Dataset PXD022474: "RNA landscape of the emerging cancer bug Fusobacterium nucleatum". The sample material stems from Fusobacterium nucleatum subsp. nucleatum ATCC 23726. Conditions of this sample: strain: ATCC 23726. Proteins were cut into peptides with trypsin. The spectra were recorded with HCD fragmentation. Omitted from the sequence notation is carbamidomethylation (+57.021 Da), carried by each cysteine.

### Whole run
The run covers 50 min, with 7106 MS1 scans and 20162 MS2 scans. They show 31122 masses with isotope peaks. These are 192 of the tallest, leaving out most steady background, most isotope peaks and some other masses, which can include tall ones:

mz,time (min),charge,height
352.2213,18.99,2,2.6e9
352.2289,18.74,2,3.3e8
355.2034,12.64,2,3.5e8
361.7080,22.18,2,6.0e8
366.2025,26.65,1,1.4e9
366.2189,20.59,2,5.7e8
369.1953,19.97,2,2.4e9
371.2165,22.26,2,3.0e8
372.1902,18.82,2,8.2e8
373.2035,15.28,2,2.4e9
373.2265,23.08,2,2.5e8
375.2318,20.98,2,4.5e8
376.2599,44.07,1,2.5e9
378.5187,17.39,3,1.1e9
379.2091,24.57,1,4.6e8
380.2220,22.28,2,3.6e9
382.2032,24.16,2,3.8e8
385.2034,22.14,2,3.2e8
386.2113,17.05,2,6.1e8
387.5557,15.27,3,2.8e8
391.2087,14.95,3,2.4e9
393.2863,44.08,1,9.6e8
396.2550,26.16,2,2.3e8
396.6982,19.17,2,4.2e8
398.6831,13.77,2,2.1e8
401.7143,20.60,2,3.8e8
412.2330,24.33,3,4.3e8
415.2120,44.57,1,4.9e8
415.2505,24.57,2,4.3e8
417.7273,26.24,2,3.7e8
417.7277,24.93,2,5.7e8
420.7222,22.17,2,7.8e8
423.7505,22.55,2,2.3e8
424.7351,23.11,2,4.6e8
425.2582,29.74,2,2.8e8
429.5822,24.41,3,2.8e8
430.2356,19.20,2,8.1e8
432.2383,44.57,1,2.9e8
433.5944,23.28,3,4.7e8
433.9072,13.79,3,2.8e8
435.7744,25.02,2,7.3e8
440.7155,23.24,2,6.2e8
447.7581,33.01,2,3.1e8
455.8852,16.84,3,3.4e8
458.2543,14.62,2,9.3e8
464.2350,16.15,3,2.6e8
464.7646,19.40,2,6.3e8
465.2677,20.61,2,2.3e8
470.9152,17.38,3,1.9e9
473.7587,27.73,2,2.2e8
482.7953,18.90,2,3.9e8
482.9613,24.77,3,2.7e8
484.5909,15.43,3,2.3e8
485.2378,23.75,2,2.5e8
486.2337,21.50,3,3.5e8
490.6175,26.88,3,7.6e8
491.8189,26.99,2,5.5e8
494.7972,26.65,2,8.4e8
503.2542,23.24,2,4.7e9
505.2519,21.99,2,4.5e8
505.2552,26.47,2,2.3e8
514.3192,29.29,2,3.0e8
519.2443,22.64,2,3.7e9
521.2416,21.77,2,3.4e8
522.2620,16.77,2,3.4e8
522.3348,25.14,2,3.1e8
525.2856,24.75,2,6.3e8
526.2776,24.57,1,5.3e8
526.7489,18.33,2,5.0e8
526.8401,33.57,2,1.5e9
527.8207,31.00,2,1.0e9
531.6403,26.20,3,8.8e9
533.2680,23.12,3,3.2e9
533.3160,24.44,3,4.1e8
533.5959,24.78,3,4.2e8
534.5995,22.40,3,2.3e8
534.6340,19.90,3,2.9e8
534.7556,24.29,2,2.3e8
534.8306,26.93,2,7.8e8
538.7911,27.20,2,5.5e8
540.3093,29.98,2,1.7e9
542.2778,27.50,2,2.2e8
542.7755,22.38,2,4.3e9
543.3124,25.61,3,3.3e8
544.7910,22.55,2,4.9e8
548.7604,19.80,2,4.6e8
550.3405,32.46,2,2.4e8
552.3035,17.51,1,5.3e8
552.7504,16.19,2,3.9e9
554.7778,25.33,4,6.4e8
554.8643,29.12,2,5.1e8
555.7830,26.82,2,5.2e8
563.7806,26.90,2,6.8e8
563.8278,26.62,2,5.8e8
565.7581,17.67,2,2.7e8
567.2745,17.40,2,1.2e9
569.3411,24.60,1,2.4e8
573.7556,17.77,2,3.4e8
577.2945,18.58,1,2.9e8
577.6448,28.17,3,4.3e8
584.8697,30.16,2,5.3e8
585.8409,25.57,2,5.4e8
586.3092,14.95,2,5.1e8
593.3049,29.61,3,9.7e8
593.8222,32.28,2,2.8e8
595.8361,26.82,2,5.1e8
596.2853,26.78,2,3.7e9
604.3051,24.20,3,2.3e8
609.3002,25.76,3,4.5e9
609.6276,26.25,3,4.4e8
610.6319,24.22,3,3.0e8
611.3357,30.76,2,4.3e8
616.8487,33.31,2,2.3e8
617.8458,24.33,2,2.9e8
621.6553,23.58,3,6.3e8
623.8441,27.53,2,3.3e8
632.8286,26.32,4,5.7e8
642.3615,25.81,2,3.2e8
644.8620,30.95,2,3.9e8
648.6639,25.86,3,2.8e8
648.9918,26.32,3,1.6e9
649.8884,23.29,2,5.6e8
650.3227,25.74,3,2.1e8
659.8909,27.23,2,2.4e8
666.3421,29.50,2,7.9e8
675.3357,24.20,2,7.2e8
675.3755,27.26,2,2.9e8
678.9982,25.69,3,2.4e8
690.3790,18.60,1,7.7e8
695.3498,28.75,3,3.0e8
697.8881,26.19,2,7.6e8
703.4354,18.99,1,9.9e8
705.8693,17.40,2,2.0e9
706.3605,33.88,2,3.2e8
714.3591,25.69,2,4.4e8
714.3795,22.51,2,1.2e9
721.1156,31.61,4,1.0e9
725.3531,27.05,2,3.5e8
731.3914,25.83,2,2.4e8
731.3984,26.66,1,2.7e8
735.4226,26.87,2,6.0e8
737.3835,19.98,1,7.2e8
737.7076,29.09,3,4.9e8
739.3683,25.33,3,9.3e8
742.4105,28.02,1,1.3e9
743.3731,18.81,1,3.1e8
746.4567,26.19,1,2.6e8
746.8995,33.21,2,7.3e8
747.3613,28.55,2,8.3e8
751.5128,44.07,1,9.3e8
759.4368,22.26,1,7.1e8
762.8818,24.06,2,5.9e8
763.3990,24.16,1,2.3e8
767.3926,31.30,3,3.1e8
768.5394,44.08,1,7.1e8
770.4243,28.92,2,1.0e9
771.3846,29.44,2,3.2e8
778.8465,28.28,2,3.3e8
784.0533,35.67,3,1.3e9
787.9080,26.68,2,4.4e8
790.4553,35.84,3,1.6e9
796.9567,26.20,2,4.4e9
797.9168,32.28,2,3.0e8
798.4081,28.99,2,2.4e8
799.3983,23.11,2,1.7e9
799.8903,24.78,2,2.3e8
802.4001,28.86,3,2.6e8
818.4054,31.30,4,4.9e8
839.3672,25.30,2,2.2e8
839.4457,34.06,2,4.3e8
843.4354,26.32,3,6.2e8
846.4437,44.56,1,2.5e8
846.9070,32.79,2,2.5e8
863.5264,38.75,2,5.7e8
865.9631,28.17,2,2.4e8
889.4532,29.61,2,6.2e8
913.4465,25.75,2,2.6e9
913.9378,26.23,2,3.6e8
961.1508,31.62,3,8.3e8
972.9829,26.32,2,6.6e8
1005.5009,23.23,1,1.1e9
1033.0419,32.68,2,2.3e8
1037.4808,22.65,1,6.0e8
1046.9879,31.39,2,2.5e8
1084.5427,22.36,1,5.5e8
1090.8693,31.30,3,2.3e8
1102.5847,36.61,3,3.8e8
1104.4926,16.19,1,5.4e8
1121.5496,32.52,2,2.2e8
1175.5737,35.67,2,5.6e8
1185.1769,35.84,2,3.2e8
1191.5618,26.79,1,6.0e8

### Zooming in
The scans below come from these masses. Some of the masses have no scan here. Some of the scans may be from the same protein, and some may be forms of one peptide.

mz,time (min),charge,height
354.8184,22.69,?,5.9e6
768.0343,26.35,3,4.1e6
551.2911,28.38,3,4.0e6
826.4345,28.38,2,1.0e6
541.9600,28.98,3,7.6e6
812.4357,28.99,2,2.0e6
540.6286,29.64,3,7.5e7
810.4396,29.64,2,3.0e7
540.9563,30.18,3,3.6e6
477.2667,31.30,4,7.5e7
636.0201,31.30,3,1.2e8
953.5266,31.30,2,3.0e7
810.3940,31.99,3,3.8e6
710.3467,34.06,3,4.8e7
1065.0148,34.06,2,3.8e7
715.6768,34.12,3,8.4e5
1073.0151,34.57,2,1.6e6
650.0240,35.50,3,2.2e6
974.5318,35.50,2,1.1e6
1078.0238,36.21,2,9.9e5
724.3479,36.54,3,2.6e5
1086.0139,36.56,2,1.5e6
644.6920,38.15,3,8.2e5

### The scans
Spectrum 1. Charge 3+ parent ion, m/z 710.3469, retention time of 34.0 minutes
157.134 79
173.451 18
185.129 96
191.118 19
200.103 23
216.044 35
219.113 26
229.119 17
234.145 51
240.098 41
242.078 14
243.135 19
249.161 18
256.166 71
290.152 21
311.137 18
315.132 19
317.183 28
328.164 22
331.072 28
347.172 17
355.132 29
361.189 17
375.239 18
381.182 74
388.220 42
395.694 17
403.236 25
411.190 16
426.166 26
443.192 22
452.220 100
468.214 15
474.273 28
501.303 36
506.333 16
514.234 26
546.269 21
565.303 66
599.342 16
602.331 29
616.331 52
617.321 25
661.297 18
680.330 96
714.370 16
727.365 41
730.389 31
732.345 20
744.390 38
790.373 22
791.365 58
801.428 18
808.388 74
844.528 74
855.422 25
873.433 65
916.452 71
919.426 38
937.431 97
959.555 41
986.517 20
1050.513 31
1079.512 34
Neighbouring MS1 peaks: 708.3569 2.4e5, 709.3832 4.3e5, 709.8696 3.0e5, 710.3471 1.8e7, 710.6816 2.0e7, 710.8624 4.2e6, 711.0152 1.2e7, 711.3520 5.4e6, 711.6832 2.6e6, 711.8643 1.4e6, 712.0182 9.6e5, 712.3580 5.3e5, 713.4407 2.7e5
Leading candidate: ALAFAQQADYLEQDLAM(+15.99)SK
Confidence: secure, 99%
Annotated peaks:
| m/z | ion |
|---|---|
| 234.145 | y2 |
| 381.182 | y3 |
| 452.220 | y4 |
| 565.303 | y5 |
| 680.330 | y6 |
| 808.388 | y7 |
| 937.431 | y8 |
| 1050.513 | y9 |
| 185.129 | b2 |
| 256.166 | b3 |
| 403.236 | b4 |
| 474.273 | b5 |
| 602.331 | b6 |
| 730.389 | b7 |
| 801.428 | b8 |
| 916.452 | b9 |
| 1079.512 | b10 |
| 317.183 | y3-CH4SO |
| 388.220 | y4-CH4SO |
| 501.303 | y5-CH4SO |
| 616.331 | y6-CH4SO |
| 744.390 | y7-CH4SO |
| 790.373 | y7-H2O |
| 791.365 | y7-NH3 |
| 395.694 | y7-H2O^2 |
| 873.433 | y8-CH4SO |
| 919.426 | y8-H2O |
| 986.517 | y9-CH4SO |
| 157.134 | a2 |
| 375.239 | a4 |
| 191.118 | int AF-CO |
| 200.103 | int AQ |
| 219.113 | int AF |
| 229.119 | int DL |
| 243.135 | int LE |
| 290.152 | int AFA |
| 315.132 | int QAD |
| 328.164 | int AQQ |
| 347.172 | int FAQ |
| 443.192 | int QQAD |

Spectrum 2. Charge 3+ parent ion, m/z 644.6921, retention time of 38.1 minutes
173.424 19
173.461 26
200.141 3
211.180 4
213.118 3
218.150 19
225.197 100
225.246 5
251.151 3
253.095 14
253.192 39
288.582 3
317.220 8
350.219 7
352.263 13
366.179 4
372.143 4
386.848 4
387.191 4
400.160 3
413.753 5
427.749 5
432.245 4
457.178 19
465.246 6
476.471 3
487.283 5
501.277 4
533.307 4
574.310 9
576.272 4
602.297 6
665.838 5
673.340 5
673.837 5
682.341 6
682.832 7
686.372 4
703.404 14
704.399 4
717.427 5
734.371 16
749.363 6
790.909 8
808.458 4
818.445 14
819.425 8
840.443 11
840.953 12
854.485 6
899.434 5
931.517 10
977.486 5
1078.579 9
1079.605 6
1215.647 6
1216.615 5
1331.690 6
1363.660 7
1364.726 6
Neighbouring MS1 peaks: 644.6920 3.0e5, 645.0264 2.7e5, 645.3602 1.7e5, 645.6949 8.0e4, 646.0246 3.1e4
Leading candidate: (+26.02)-LIVIHDHFLDGLTDVAK
Confidence: probable, 85%
Runners-up: other [outside chance, 15%]
Annotated peaks:
| m/z | ion |
|---|---|
| 218.150 | y2 |
| 317.220 | y3 |
| 432.245 | y4 |
| 703.404 | y7 |
| 931.517 | y9 |
| 1078.579 | y10 |
| 1215.647 | y11 |
| 665.838 | y12^2 |
| 734.371 | y13^2 |
| 790.909 | y14^2 |
| 840.443 | y15^2 |
| 253.192 | b2 |
| 352.263 | b3 |
| 717.427 | b6 |
| 854.485 | b7 |
| 427.749 | b7^2 |
| 501.277 | b8^2 |
| 200.141 | y2-H2O |
| 686.372 | y7-NH3 |
| 350.219 | b6-H2O^2 |
| 225.197 | a2 |
| 251.151 | int IH |
| 253.095 | int HD |
| 366.179 | int IHD |
| 387.191 | int DGLT |
| 400.160 | int DHF |
| 465.246 | int VIHD |

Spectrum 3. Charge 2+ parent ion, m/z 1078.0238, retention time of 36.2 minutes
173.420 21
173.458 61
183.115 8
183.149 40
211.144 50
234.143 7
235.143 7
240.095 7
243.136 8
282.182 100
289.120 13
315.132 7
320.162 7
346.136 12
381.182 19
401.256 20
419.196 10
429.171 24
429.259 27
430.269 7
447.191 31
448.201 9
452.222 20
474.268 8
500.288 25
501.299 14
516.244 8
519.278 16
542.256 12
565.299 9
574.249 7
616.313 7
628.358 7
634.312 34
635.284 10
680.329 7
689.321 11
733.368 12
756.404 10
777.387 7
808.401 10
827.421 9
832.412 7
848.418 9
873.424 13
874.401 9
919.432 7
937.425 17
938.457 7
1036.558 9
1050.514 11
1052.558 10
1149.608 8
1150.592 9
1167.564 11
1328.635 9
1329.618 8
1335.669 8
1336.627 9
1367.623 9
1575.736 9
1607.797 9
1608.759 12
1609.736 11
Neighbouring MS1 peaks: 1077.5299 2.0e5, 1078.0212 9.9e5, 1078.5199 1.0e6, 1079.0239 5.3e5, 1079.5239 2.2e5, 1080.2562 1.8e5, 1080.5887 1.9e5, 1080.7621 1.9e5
Against scan 1, the neutral mass is about 26.01 Da heavier. Recurring here: that scan's y2, y3, y4, y5, y6, y7, y8 and y9. Shifted by that mass: that scan's b2 to 211.144, b3 to 282.182, b5 to 500.288, b7 to 756.404.
Leading candidate: (+26.02)-ALAFAQQADYLEQDLAM(+15.99)SK
Confidence: probable, 90%
Annotated peaks:
| m/z | ion |
|---|---|
| 234.143 | y2 |
| 381.182 | y3 |
| 452.222 | y4 |
| 565.299 | y5 |
| 680.329 | y6 |
| 808.401 | y7 |
| 937.425 | y8 |
| 1050.514 | y9 |
| 211.144 | b2 |
| 282.182 | b3 |
| 500.288 | b5 |
| 756.404 | b7 |
| 919.432 | y8-H2O |
| 183.149 | a2 |
| 315.132 | int QAD |
| 419.196 | int LAM(+15.99)S |
| 447.191 | int DLAM(+15.99) |

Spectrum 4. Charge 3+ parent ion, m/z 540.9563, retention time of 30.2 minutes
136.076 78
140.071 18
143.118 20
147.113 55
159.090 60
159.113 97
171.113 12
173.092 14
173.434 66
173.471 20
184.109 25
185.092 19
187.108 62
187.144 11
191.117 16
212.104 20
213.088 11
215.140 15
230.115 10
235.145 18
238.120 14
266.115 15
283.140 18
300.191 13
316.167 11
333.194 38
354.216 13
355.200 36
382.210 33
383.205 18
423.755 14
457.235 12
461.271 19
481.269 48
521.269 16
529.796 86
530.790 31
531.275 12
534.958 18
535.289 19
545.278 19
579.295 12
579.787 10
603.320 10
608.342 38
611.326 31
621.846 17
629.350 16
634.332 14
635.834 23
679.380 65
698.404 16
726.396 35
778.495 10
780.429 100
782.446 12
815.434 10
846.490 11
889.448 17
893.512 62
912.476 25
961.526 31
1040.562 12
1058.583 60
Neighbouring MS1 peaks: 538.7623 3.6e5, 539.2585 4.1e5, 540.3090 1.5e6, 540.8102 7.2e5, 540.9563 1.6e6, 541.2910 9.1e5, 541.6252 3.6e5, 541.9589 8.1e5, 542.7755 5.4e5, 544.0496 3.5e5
Leading candidate: QTAVYPN(+0.98)RFPLWK
Confidence: secure, 98%
Annotated peaks:
| m/z | ion |
|---|---|
| 147.113 | y1 |
| 333.194 | y2 |
| 423.755 | y6^2 |
| 961.526 | y7 |
| 481.269 | y7^2 |
| 1058.583 | y8 |
| 529.796 | y8^2 |
| 611.326 | y9^2 |
| 230.115 | b2 |
| 316.167 | y2-NH3 |
| 212.104 | b2-H2O |
| 213.088 | b2-NH3 |
| 283.140 | b3-H2O |
| 382.210 | b4-H2O |
| 545.278 | b5-H2O |
| 457.235 | b8-H2O^2 |
| 579.295 | b10-H2O^2 |
| 579.787 | b10-NH3^2 |
| 635.834 | b11-H2O^2 |
| 534.958 | parent-H2O^3 |
| 535.289 | parent-NH3^3 |
| 143.118 | int AV-CO |
| 171.113 | int AV |
| 173.092 | int TA |
| 726.396 | int PN(+0.98)RFPL |
| 136.076 | Y immonium |
| 159.090 | W immonium |

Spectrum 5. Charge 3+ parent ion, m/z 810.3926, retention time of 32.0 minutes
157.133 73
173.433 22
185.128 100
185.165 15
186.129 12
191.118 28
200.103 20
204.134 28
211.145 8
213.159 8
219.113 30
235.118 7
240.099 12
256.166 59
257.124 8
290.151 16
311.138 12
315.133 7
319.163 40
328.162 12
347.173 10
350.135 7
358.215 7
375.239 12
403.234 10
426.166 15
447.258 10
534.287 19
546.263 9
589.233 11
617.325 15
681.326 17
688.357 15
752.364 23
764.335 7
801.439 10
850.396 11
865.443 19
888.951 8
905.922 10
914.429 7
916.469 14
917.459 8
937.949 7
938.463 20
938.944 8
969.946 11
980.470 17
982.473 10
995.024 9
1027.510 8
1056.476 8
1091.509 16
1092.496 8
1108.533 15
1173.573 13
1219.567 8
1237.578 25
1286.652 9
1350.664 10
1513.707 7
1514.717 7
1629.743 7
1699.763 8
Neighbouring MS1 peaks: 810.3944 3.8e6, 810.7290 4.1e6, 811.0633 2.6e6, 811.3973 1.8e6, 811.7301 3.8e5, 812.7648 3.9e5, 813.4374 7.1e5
Compared with scan 1, this peptide measures about 300.14 Da heavier. Recurring here: scan 1's b2, b3, b4, b8 and b9. Shifted by that mass: that scan's y2 to 534.287 (y5 here), y3 to 681.326 (y6 here), y4 to 752.364 (y7 here), y5 to 865.443 (y8 here), y6 to 980.470 (y9 here).
Leading candidate: ALAFAQQADYLEQDLAM(+15.99)SKDGK
Confidence: secure, 99%
Annotated peaks:
| m/z | ion |
|---|---|
| 204.134 | y2 |
| 319.163 | y3 |
| 447.258 | y4 |
| 534.287 | y5 |
| 681.326 | y6 |
| 752.364 | y7 |
| 865.443 | y8 |
| 980.470 | y9 |
| 1108.533 | y10 |
| 1237.578 | y11 |
| 1350.664 | y12 |
| 1513.707 | y13 |
| 1699.763 | y15 |
| 850.396 | y15^2 |
| 914.429 | y16^2 |
| 185.128 | b2 |
| 256.166 | b3 |
| 403.234 | b4 |
| 801.439 | b8 |
| 916.469 | b9 |
| 617.325 | y6-CH4SO |
| 1091.509 | y10-NH3 |
| 546.263 | y10-NH3^2 |
| 1173.573 | y11-CH4SO |
| 1219.567 | y11-H2O |
| 905.922 | y16-NH3^2 |
| 969.946 | y17-NH3^2 |
| 157.133 | a2 |
| 375.239 | a4 |
| 191.118 | int AF-CO |
| 200.103 | int AQ |
| 219.113 | int AF |
| 257.124 | int QQ |
| 290.151 | int AFA |
| 315.133 | int QAD |
| 328.162 | int AQQ |
| 347.173 | int FAQ |
| 350.135 | int ADY |
| 1514.717 | y13 M+1 |

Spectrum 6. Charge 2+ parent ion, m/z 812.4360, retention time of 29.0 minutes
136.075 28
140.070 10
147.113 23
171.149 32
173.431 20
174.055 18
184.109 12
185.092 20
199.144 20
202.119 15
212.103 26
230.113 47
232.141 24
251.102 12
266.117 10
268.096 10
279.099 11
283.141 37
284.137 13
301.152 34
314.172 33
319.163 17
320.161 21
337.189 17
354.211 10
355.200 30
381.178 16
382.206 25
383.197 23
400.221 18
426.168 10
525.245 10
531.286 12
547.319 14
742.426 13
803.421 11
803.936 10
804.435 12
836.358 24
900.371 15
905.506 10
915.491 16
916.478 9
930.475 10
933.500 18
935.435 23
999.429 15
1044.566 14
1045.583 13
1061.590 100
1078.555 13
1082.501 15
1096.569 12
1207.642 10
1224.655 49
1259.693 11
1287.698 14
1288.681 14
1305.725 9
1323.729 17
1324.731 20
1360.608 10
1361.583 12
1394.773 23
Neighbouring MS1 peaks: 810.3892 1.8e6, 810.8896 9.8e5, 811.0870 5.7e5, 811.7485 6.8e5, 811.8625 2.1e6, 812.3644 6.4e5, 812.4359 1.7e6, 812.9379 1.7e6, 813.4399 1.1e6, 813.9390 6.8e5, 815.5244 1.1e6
Relative to scan 4, the neutral mass is about 3.01 Da heavier. The peaks in common include scan 4's b2 and y1. Shifted by that mass: that scan's y8 to 1061.590.
Leading candidate: QTAVYPNRFPLW(+3.99)K
Confidence: probable, 85%
Runners-up: other [outside chance, 15%]
Annotated peaks:
| m/z | ion |
|---|---|
| 147.113 | y1 |
| 337.189 | y2 |
| 547.319 | y4 |
| 1061.590 | y8 |
| 1224.655 | y9 |
| 1323.729 | y10 |
| 1394.773 | y11 |
| 230.113 | b2 |
| 301.152 | b3 |
| 400.221 | b4 |
| 930.475 | b8 |
| 1287.698 | b11 |
| 320.161 | y2-NH3 |
| 1044.566 | y8-NH3 |
| 1207.642 | y9-NH3 |
| 212.103 | b2-H2O |
| 283.141 | b3-H2O |
| 382.206 | b4-H2O |
| 383.197 | b4-NH3 |
| 202.119 | a2 |
| 1259.693 | a11 |
| 803.421 | parent-H2O^2 |
| 803.936 | parent-NH3^2 |
| 136.075 | Y immonium |
| 804.435 | parent-NH3^2 M+1 |
| 1324.731 | y10 M+1 |

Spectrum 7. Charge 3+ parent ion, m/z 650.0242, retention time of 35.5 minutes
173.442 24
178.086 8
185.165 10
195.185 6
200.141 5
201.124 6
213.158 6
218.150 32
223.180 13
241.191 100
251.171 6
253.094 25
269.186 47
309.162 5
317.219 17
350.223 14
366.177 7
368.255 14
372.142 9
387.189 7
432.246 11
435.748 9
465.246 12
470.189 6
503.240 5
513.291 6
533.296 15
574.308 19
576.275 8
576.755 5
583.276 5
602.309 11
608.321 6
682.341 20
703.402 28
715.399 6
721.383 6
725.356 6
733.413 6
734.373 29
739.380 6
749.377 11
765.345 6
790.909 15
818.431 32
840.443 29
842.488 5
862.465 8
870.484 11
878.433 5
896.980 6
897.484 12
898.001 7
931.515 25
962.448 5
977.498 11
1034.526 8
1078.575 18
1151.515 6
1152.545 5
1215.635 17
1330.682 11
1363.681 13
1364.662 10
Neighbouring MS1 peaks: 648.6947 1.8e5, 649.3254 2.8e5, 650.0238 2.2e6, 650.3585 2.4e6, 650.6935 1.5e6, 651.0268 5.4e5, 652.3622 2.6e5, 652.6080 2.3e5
Relative to scan 2, this peptide measures about 16.00 Da heavier. Recurring here: that scan's y4, y7, y9, y10, y11, y13^2, y14^2 and y15^2. Moved by the same mass, divided by the ion's charge: scan 2's b2 to 269.186, b3 to 368.255, b6 to 733.413, b7 to 870.484, b7^2 to 435.748.
Leading candidate: (+42.01)-LIVIHDHFLDGLTDVAK
Confidence: favoured, 80%
Runners-up: other [outside chance, 20%]
Annotated peaks:
| m/z | ion |
|---|---|
| 218.150 | y2 |
| 317.219 | y3 |
| 432.246 | y4 |
| 533.296 | y5 |
| 703.402 | y7 |
| 818.431 | y8 |
| 931.515 | y9 |
| 1078.575 | y10 |
| 1215.635 | y11 |
| 608.321 | y11^2 |
| 1330.682 | y12 |
| 734.373 | y13^2 |
| 790.909 | y14^2 |
| 840.443 | y15^2 |
| 896.980 | y16^2 |
| 269.186 | b2 |
| 368.255 | b3 |
| 733.413 | b6 |
| 870.484 | b7 |
| 435.748 | b7^2 |
| 200.141 | y2-H2O |
| 201.124 | y2-NH3 |
| 725.356 | y13-H2O^2 |
| 251.171 | b2-H2O |
| 241.191 | a2 |
| 842.488 | a7 |
| 185.165 | int IV-CO |
| 213.158 | int IV |
| 253.094 | int HD |
| 366.177 | int IHD |
| 387.189 | int DGLT |
| 465.246 | int VIHD |
| 503.240 | int IHDH |
| 897.484 | y16^2 M+1 |

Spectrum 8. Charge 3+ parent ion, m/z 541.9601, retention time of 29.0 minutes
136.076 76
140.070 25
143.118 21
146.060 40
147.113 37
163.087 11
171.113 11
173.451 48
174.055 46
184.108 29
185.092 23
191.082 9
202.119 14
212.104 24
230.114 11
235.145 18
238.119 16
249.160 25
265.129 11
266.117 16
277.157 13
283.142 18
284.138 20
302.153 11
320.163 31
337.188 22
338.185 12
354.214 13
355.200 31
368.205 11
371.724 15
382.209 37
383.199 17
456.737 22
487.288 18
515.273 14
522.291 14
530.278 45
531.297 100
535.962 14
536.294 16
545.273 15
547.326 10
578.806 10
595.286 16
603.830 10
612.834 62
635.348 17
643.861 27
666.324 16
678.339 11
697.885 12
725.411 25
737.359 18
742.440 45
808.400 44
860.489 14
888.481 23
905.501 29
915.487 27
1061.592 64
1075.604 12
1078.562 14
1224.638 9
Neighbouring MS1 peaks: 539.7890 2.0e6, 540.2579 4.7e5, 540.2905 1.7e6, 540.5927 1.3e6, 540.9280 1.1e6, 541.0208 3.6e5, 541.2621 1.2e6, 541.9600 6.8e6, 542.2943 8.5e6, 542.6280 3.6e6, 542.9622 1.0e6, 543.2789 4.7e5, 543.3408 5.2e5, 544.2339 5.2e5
Same neutral mass as scan 6, at another charge and at about the same time. Recurring here: that scan's b2, y1, y2, y4 and y8.
Leading candidate: QTAVYPNRFPLW(+3.99)K
Confidence: probable, 90%
Annotated peaks:
| m/z | ion |
|---|---|
| 147.113 | y1 |
| 337.188 | y2 |
| 547.326 | y4 |
| 1061.592 | y8 |
| 531.297 | y8^2 |
| 612.834 | y9^2 |
| 697.885 | y11^2 |
| 230.114 | b2 |
| 320.163 | y2-NH3 |
| 212.104 | b2-H2O |
| 283.142 | b3-H2O |
| 382.209 | b4-H2O |
| 545.273 | b5-H2O |
| 456.737 | b8-H2O^2 |
| 530.278 | b9-H2O^2 |
| 578.806 | b10-H2O^2 |
| 635.348 | b11-H2O^2 |
| 202.119 | a2 |
| 535.962 | parent-H2O^3 |
| 143.118 | int AV-CO |
| 171.113 | int AV |
| 368.205 | int PNR |
| 515.273 | int PNRF |
| 725.411 | int PNRFPL |
| 136.076 | Y immonium |
| 536.294 | parent-H2O^3 M+1 |

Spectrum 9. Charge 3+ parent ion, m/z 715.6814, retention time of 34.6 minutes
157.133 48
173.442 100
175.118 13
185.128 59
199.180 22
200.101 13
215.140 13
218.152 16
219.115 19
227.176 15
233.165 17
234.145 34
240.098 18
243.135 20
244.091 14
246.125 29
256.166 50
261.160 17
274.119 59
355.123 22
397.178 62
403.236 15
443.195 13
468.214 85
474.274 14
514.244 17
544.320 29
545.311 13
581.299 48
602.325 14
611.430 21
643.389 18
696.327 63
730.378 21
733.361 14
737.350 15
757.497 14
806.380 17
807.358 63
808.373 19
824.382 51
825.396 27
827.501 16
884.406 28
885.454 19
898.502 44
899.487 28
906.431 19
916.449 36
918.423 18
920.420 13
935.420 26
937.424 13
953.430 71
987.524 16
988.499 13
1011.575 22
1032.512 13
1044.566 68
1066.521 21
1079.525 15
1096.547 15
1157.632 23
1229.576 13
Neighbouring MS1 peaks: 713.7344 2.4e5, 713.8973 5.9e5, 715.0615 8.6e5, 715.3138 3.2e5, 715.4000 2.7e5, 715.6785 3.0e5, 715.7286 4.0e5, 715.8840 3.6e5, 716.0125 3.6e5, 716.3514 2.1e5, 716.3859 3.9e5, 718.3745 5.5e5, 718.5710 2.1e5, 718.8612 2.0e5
Relative to scan 1, the neutral mass is about 16.00 Da heavier. The peaks in common include scan 1's b2, b3, b4, b5, b6, b9, b10 and y2. Moved by the same mass: scan 1's y3 to 397.178, y4 to 468.214, y5 to 581.299, y6 to 696.327, y7 to 824.382.
Leading candidate: ALAFAQQADYLEQDLAM(+31.99)SK
Confidence: probable, 90%
Annotated peaks:
| m/z | ion |
|---|---|
| 234.145 | y2 |
| 397.178 | y3 |
| 468.214 | y4 |
| 581.299 | y5 |
| 696.327 | y6 |
| 824.382 | y7 |
| 953.430 | y8 |
| 1066.521 | y9 |
| 1229.576 | y10 |
| 185.128 | b2 |
| 256.166 | b3 |
| 403.236 | b4 |
| 474.274 | b5 |
| 602.325 | b6 |
| 916.449 | b9 |
| 1079.525 | b10 |
| 806.380 | y7-H2O |
| 807.358 | y7-NH3 |
| 935.420 | y8-H2O |
| 157.133 | a2 |
| 215.140 | int LE-CO |
| 219.115 | int AF |
| 243.135 | int LE |

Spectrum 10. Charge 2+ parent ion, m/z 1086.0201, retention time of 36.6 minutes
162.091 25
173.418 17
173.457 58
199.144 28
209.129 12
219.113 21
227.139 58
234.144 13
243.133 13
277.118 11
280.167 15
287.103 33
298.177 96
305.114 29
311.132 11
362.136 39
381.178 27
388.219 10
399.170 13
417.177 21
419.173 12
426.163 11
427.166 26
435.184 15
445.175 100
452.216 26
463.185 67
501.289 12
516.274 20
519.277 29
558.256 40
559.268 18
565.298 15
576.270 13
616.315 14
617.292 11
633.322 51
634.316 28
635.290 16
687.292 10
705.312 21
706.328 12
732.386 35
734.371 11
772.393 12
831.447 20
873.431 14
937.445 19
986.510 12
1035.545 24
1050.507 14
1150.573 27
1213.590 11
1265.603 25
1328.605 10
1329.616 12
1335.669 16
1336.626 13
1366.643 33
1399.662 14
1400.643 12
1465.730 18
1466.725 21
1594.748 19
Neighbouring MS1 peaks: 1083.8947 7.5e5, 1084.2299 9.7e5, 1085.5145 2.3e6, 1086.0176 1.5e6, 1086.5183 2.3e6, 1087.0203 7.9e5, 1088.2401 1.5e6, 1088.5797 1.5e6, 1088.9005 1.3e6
Compared with scan 1, this peptide measures about 42.01 Da heavier. Recurring here: that scan's y2, y3, y4, y5, y8 and y9. Moved by the same mass: that scan's b2 to 227.139, b3 to 298.177, b5 to 516.274, b7 to 772.393.
Leading candidate: (+42.01)-ALAFAQQADYLEQDLAM(+15.99)SK
Confidence: probable, 90%
Annotated peaks:
| m/z | ion |
|---|---|
| 234.144 | y2 |
| 381.178 | y3 |
| 452.216 | y4 |
| 565.298 | y5 |
| 937.445 | y8 |
| 1050.507 | y9 |
| 1213.590 | y10 |
| 1328.605 | y11 |
| 1399.662 | y12 |
| 227.139 | b2 |
| 298.177 | b3 |
| 516.274 | b5 |
| 772.393 | b7 |
| 388.219 | y4-CH4SO |
| 435.184 | y4-NH3 |
| 873.431 | y8-CH4SO |
| 986.510 | y9-CH4SO |
| 209.129 | b2-H2O |
| 280.167 | b3-H2O |
| 199.144 | a2 |
| 1329.616 | y11 M+1 |

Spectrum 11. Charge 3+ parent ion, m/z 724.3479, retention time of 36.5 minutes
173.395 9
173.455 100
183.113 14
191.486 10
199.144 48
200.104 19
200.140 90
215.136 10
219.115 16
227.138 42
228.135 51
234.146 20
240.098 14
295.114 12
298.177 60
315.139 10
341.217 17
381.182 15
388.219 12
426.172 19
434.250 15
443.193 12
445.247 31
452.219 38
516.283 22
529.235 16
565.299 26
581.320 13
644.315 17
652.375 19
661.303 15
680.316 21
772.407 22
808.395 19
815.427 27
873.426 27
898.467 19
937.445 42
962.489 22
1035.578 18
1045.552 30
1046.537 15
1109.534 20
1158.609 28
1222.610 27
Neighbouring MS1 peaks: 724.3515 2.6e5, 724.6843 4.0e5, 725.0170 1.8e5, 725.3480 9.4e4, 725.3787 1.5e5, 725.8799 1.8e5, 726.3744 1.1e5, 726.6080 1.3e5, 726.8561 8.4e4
Same neutral mass as scan 10, in a different charge state and at about the same time. The peaks in common include scan 10's b3, b5, b7, y2, y3, y4, y5 and y8.
Leading candidate: (+42.01)-ALAFAQQADYLEQDLAM(+15.99)SK
Confidence: probable, 90%
Annotated peaks:
| m/z | ion |
|---|---|
| 234.146 | y2 |
| 381.182 | y3 |
| 452.219 | y4 |
| 565.299 | y5 |
| 680.316 | y6 |
| 808.395 | y7 |
| 937.445 | y8 |
| 227.138 | b2 |
| 298.177 | b3 |
| 445.247 | b4 |
| 516.283 | b5 |
| 772.407 | b7 |
| 388.219 | y4-CH4SO |
| 199.144 | a2 |
| 443.193 | int QQAD |

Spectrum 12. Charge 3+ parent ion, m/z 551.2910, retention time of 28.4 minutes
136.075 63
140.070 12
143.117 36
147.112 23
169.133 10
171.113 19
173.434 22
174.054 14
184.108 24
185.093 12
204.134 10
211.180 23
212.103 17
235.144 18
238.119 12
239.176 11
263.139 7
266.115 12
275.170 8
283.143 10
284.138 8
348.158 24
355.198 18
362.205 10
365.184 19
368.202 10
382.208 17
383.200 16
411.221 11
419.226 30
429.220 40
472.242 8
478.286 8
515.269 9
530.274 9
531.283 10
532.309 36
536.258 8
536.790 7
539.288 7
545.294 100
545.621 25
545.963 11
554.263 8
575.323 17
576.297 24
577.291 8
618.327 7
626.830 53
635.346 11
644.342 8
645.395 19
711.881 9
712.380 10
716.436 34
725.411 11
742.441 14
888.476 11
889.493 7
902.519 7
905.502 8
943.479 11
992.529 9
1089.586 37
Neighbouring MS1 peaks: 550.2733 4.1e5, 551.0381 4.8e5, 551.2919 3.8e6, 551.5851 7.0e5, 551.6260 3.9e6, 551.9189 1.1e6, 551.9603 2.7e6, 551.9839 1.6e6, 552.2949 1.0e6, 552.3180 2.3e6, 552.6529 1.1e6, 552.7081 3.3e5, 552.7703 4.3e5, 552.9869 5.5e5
Compared with scan 8, this peptide measures about 27.99 Da heavier. Shared peaks include scan 8's y1. Moved by the same mass, divided by the ion's charge: that scan's y2 to 365.184, y4 to 575.323, y8 to 1089.586, y8^2 to 545.294, y9^2 to 626.830.
Leading candidate: QTAVYPNRFPLW(+31.99)K
Confidence: probable, 90%
Annotated peaks:
| m/z | ion |
|---|---|
| 147.112 | y1 |
| 365.184 | y2 |
| 575.323 | y4 |
| 992.529 | y7 |
| 1089.586 | y8 |
| 545.294 | y8^2 |
| 626.830 | y9^2 |
| 711.881 | y11^2 |
| 539.288 | b9^2 |
| 644.342 | b11^2 |
| 348.158 | y2-NH3 |
| 536.790 | y8-NH3^2 |
| 212.103 | b2-H2O |
| 283.143 | b3-H2O |
| 382.208 | b4-H2O |
| 383.200 | b4-NH3 |
| 530.274 | b9-H2O^2 |
| 635.346 | b11-H2O^2 |
| 545.621 | parent-NH3^3 |
| 143.117 | int AV-CO |
| 171.113 | int AV |
| 235.144 | int VY-CO |
| 263.139 | int VY |
| 368.202 | int PNR |
| 725.411 | int PNRFPL |
| 136.075 | Y immonium |
| 712.380 | y11^2 M+1 |

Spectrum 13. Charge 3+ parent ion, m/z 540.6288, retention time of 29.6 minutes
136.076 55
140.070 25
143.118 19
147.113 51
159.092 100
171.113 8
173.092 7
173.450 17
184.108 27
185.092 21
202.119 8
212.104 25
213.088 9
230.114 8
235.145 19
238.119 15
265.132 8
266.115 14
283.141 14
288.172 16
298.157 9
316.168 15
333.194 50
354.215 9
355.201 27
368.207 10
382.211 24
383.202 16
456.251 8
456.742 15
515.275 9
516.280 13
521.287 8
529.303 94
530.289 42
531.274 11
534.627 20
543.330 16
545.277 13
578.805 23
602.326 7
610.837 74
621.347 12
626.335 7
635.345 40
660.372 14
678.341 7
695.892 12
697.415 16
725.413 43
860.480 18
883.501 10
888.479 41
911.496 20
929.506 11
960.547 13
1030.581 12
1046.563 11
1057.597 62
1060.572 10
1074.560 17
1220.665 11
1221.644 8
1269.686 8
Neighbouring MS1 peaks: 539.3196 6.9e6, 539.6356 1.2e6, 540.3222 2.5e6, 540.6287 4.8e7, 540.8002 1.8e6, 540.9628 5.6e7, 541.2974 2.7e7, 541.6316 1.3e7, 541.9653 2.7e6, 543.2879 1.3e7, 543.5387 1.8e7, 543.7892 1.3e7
Compared with scan 4, this peptide measures about 0.98 Da lighter. Shared peaks include scan 4's b2, y1 and y2. Shifted by that mass, divided by the ion's charge: scan 4's y7 to 960.547, y8 to 1057.597, y8^2 to 529.303, y9^2 to 610.837.
Leading candidate: QTAVYPNRFPLWK
Confidence: secure, 99%
Annotated peaks:
| m/z | ion |
|---|---|
| 147.113 | y1 |
| 333.194 | y2 |
| 543.330 | y4 |
| 960.547 | y7 |
| 1057.597 | y8 |
| 529.303 | y8^2 |
| 1220.665 | y9 |
| 610.837 | y9^2 |
| 660.372 | y10^2 |
| 695.892 | y11^2 |
| 230.114 | b2 |
| 316.168 | y2-NH3 |
| 602.326 | y9-NH3^2 |
| 212.104 | b2-H2O |
| 213.088 | b2-NH3 |
| 283.141 | b3-H2O |
| 382.211 | b4-H2O |
| 545.277 | b5-H2O |
| 456.742 | b8-H2O^2 |
| 578.805 | b10-H2O^2 |
| 1269.686 | b11-H2O |
| 635.345 | b11-H2O^2 |
| 202.119 | a2 |
| 534.627 | parent-H2O^3 |
| 143.118 | int AV-CO |
| 171.113 | int AV |
| 173.092 | int TA |
| 368.207 | int PNR |
| 515.275 | int PNRF |
| 531.274 | int YPNR |
| 725.413 | int PNRFPL |
| 136.076 | Y immonium |
| 159.092 | W immonium |

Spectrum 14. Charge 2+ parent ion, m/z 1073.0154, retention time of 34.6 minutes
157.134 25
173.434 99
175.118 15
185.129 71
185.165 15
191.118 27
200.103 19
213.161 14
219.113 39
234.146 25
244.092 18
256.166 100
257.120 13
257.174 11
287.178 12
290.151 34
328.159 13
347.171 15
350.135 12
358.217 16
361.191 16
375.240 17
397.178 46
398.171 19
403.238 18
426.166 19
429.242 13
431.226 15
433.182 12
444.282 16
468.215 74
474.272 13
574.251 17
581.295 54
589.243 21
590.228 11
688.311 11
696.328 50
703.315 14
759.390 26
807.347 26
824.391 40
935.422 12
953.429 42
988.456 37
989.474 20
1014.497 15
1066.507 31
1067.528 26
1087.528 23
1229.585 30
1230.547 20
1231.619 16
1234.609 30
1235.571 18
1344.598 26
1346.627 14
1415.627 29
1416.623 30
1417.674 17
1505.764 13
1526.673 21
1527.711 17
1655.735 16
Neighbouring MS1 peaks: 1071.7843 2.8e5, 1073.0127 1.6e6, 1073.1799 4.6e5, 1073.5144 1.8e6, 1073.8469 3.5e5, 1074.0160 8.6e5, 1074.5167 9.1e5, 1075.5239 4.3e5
Same neutral mass as scan 9, at another charge and at about the same time. Shared peaks include that scan's y3, y4, y5, y6, y7, y8, y9 and y10.
Leading candidate: ALAFAQQADYLEQDLAM(+31.99)SK
Confidence: probable, 90%
Annotated peaks:
| m/z | ion |
|---|---|
| 234.146 | y2 |
| 397.178 | y3 |
| 468.215 | y4 |
| 581.295 | y5 |
| 696.328 | y6 |
| 824.391 | y7 |
| 953.429 | y8 |
| 1066.507 | y9 |
| 1229.585 | y10 |
| 1344.598 | y11 |
| 1415.627 | y12 |
| 185.129 | b2 |
| 256.166 | b3 |
| 403.238 | b4 |
| 474.272 | b5 |
| 807.347 | y7-NH3 |
| 935.422 | y8-H2O |
| 1526.673 | y13-NH3 |
| 157.134 | a2 |
| 375.240 | a4 |
| 191.118 | int AF-CO |
| 200.103 | int AQ |
| 219.113 | int AF |
| 244.092 | int QD |
| 290.151 | int AFA |
| 347.171 | int FAQ |
| 350.135 | int ADY |
| 1416.623 | y12 M+1 |

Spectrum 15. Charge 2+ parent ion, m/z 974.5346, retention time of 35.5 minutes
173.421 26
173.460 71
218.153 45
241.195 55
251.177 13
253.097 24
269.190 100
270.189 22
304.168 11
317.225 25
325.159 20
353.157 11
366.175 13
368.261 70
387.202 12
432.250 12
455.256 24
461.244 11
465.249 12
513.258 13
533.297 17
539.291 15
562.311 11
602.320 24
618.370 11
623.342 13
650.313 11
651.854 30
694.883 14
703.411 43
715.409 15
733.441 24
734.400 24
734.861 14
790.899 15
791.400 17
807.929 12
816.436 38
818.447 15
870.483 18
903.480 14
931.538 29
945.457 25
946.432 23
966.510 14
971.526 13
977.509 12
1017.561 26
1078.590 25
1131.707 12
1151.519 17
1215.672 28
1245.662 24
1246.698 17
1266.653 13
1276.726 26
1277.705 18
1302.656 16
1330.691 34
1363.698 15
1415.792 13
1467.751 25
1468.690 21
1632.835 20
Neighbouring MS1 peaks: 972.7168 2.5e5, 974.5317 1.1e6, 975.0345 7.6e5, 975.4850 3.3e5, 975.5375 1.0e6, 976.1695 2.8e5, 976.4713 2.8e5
Compared with scan 2, this peptide measures about 16.00 Da heavier. Shared peaks include that scan's y2, y3, y4, y7, y9, y10, y11 and y14^2. Moved by the same mass: that scan's b2 to 269.190, b3 to 368.261, b6 to 733.441, b7 to 870.483.
Leading candidate: (+42.01)-LIVIHDHFLDGLTDVAK
Confidence: favoured, 80%
Runners-up: other [outside chance, 20%]
Annotated peaks:
| m/z | ion |
|---|---|
| 218.153 | y2 |
| 317.225 | y3 |
| 432.250 | y4 |
| 533.297 | y5 |
| 703.411 | y7 |
| 818.447 | y8 |
| 931.538 | y9 |
| 1078.590 | y10 |
| 1215.672 | y11 |
| 1330.691 | y12 |
| 1467.751 | y13 |
| 790.899 | y14^2 |
| 269.190 | b2 |
| 368.261 | b3 |
| 733.441 | b6 |
| 870.483 | b7 |
| 1017.561 | b8 |
| 1245.662 | b10 |
| 623.342 | b10^2 |
| 651.854 | b11^2 |
| 1415.792 | b12 |
| 816.436 | b14^2 |
| 251.177 | b2-H2O |
| 715.409 | b6-H2O |
| 241.195 | a2 |
| 253.097 | int HD |
| 465.249 | int VIHD |
| 791.400 | y14^2 M+1 |

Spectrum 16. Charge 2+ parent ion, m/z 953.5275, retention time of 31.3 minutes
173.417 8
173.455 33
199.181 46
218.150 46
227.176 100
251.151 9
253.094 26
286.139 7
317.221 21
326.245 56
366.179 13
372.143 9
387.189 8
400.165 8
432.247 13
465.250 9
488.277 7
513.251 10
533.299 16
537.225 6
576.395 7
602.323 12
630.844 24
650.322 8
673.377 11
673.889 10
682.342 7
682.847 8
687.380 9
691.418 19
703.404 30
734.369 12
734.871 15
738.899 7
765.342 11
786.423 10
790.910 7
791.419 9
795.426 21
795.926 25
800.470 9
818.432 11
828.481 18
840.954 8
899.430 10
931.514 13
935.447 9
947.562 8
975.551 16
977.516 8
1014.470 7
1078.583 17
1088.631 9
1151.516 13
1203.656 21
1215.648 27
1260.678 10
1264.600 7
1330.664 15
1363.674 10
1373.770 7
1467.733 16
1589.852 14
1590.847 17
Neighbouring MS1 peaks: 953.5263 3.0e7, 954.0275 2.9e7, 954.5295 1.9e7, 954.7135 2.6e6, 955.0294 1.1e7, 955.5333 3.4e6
Compared with scan 2, the neutral mass is about 26.01 Da lighter. Shared peaks include scan 2's y3, y4, y7, y9, y10, y11, y13^2 and y14^2. Shifted by that mass, divided by the ion's charge: scan 2's b2 to 227.176, b3 to 326.245, b6 to 691.418, b7 to 828.481, b8^2 to 488.277.
Leading candidate: LIVIHDHFLDGLTDVAK
Confidence: secure, 99%
Annotated peaks:
| m/z | ion |
|---|---|
| 218.150 | y2 |
| 317.221 | y3 |
| 432.247 | y4 |
| 533.299 | y5 |
| 703.404 | y7 |
| 818.432 | y8 |
| 931.514 | y9 |
| 1078.583 | y10 |
| 1215.648 | y11 |
| 1330.664 | y12 |
| 1467.733 | y13 |
| 734.369 | y13^2 |
| 790.910 | y14^2 |
| 227.176 | b2 |
| 326.245 | b3 |
| 576.395 | b5 |
| 691.418 | b6 |
| 828.481 | b7 |
| 975.551 | b8 |
| 488.277 | b8^2 |
| 1088.631 | b9 |
| 1203.656 | b10 |
| 602.323 | b10^2 |
| 1260.678 | b11 |
| 630.844 | b11^2 |
| 1373.770 | b12 |
| 687.380 | b12^2 |
| 1589.852 | b14 |
| 795.426 | b14^2 |
| 786.423 | b14-H2O^2 |
| 199.181 | a2 |
| 251.151 | int IH |
| 253.094 | int HD |
| 286.139 | int LDG |
| 366.179 | int IHD |
| 387.189 | int DGLT |
| 400.165 | int DHF |
| 465.250 | int VIHD |
| 513.251 | int DHFL |
| 537.225 | int HDHF |
| 734.871 | y13^2 M+1 |
| 795.926 | b14^2 M+1 |
| 1590.847 | b14 M+1 |

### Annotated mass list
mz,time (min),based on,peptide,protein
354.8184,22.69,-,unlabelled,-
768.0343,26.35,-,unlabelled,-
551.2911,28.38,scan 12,QTAVYPNRFPLW(+31.99)K,glpQ
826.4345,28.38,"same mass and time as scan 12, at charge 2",QTAVYPNRFPLW(+31.99)K,glpQ
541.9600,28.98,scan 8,QTAVYPNRFPLW(+3.99)K,glpQ
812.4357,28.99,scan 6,QTAVYPNRFPLW(+3.99)K,glpQ
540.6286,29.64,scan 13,QTAVYPNRFPLWK,glpQ
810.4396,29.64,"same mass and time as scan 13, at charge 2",QTAVYPNRFPLWK,glpQ
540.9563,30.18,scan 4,QTAVYPN(+0.98)RFPLWK,glpQ
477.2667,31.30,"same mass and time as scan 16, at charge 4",LIVIHDHFLDGLTDVAK,glpQ
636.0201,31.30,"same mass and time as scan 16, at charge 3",LIVIHDHFLDGLTDVAK,glpQ
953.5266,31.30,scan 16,LIVIHDHFLDGLTDVAK,glpQ
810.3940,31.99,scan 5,ALAFAQQADYLEQDLAM(+15.99)SKDGK,glpQ
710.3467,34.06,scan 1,ALAFAQQADYLEQDLAM(+15.99)SK,glpQ
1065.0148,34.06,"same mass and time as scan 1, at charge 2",ALAFAQQADYLEQDLAM(+15.99)SK,glpQ
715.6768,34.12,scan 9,ALAFAQQADYLEQDLAM(+31.99)SK,glpQ
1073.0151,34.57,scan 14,ALAFAQQADYLEQDLAM(+31.99)SK,glpQ
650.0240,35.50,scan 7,(+42.01)-LIVIHDHFLDGLTDVAK (uncertain),"glpQ, if the peptide is right"
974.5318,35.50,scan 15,(+42.01)-LIVIHDHFLDGLTDVAK (uncertain),"glpQ, if the peptide is right"
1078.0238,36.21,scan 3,(+26.02)-ALAFAQQADYLEQDLAM(+15.99)SK,glpQ
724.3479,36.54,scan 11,(+42.01)-ALAFAQQADYLEQDLAM(+15.99)SK,glpQ
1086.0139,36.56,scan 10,(+42.01)-ALAFAQQADYLEQDLAM(+15.99)SK,glpQ
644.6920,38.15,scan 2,(+26.02)-LIVIHDHFLDGLTDVAK,glpQ

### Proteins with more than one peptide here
- Scans 1, 2, 3, 4, 5, 6, 8, 9, 10, 11, 12, 13, 14 and 16: 4 peptides of glycerophosphodiester phosphodiesterase (glpQ, D5REY0). These scans cover residues 46-84 and 122-134 of its 357 residues. Scans 7 and 15 may belong here too.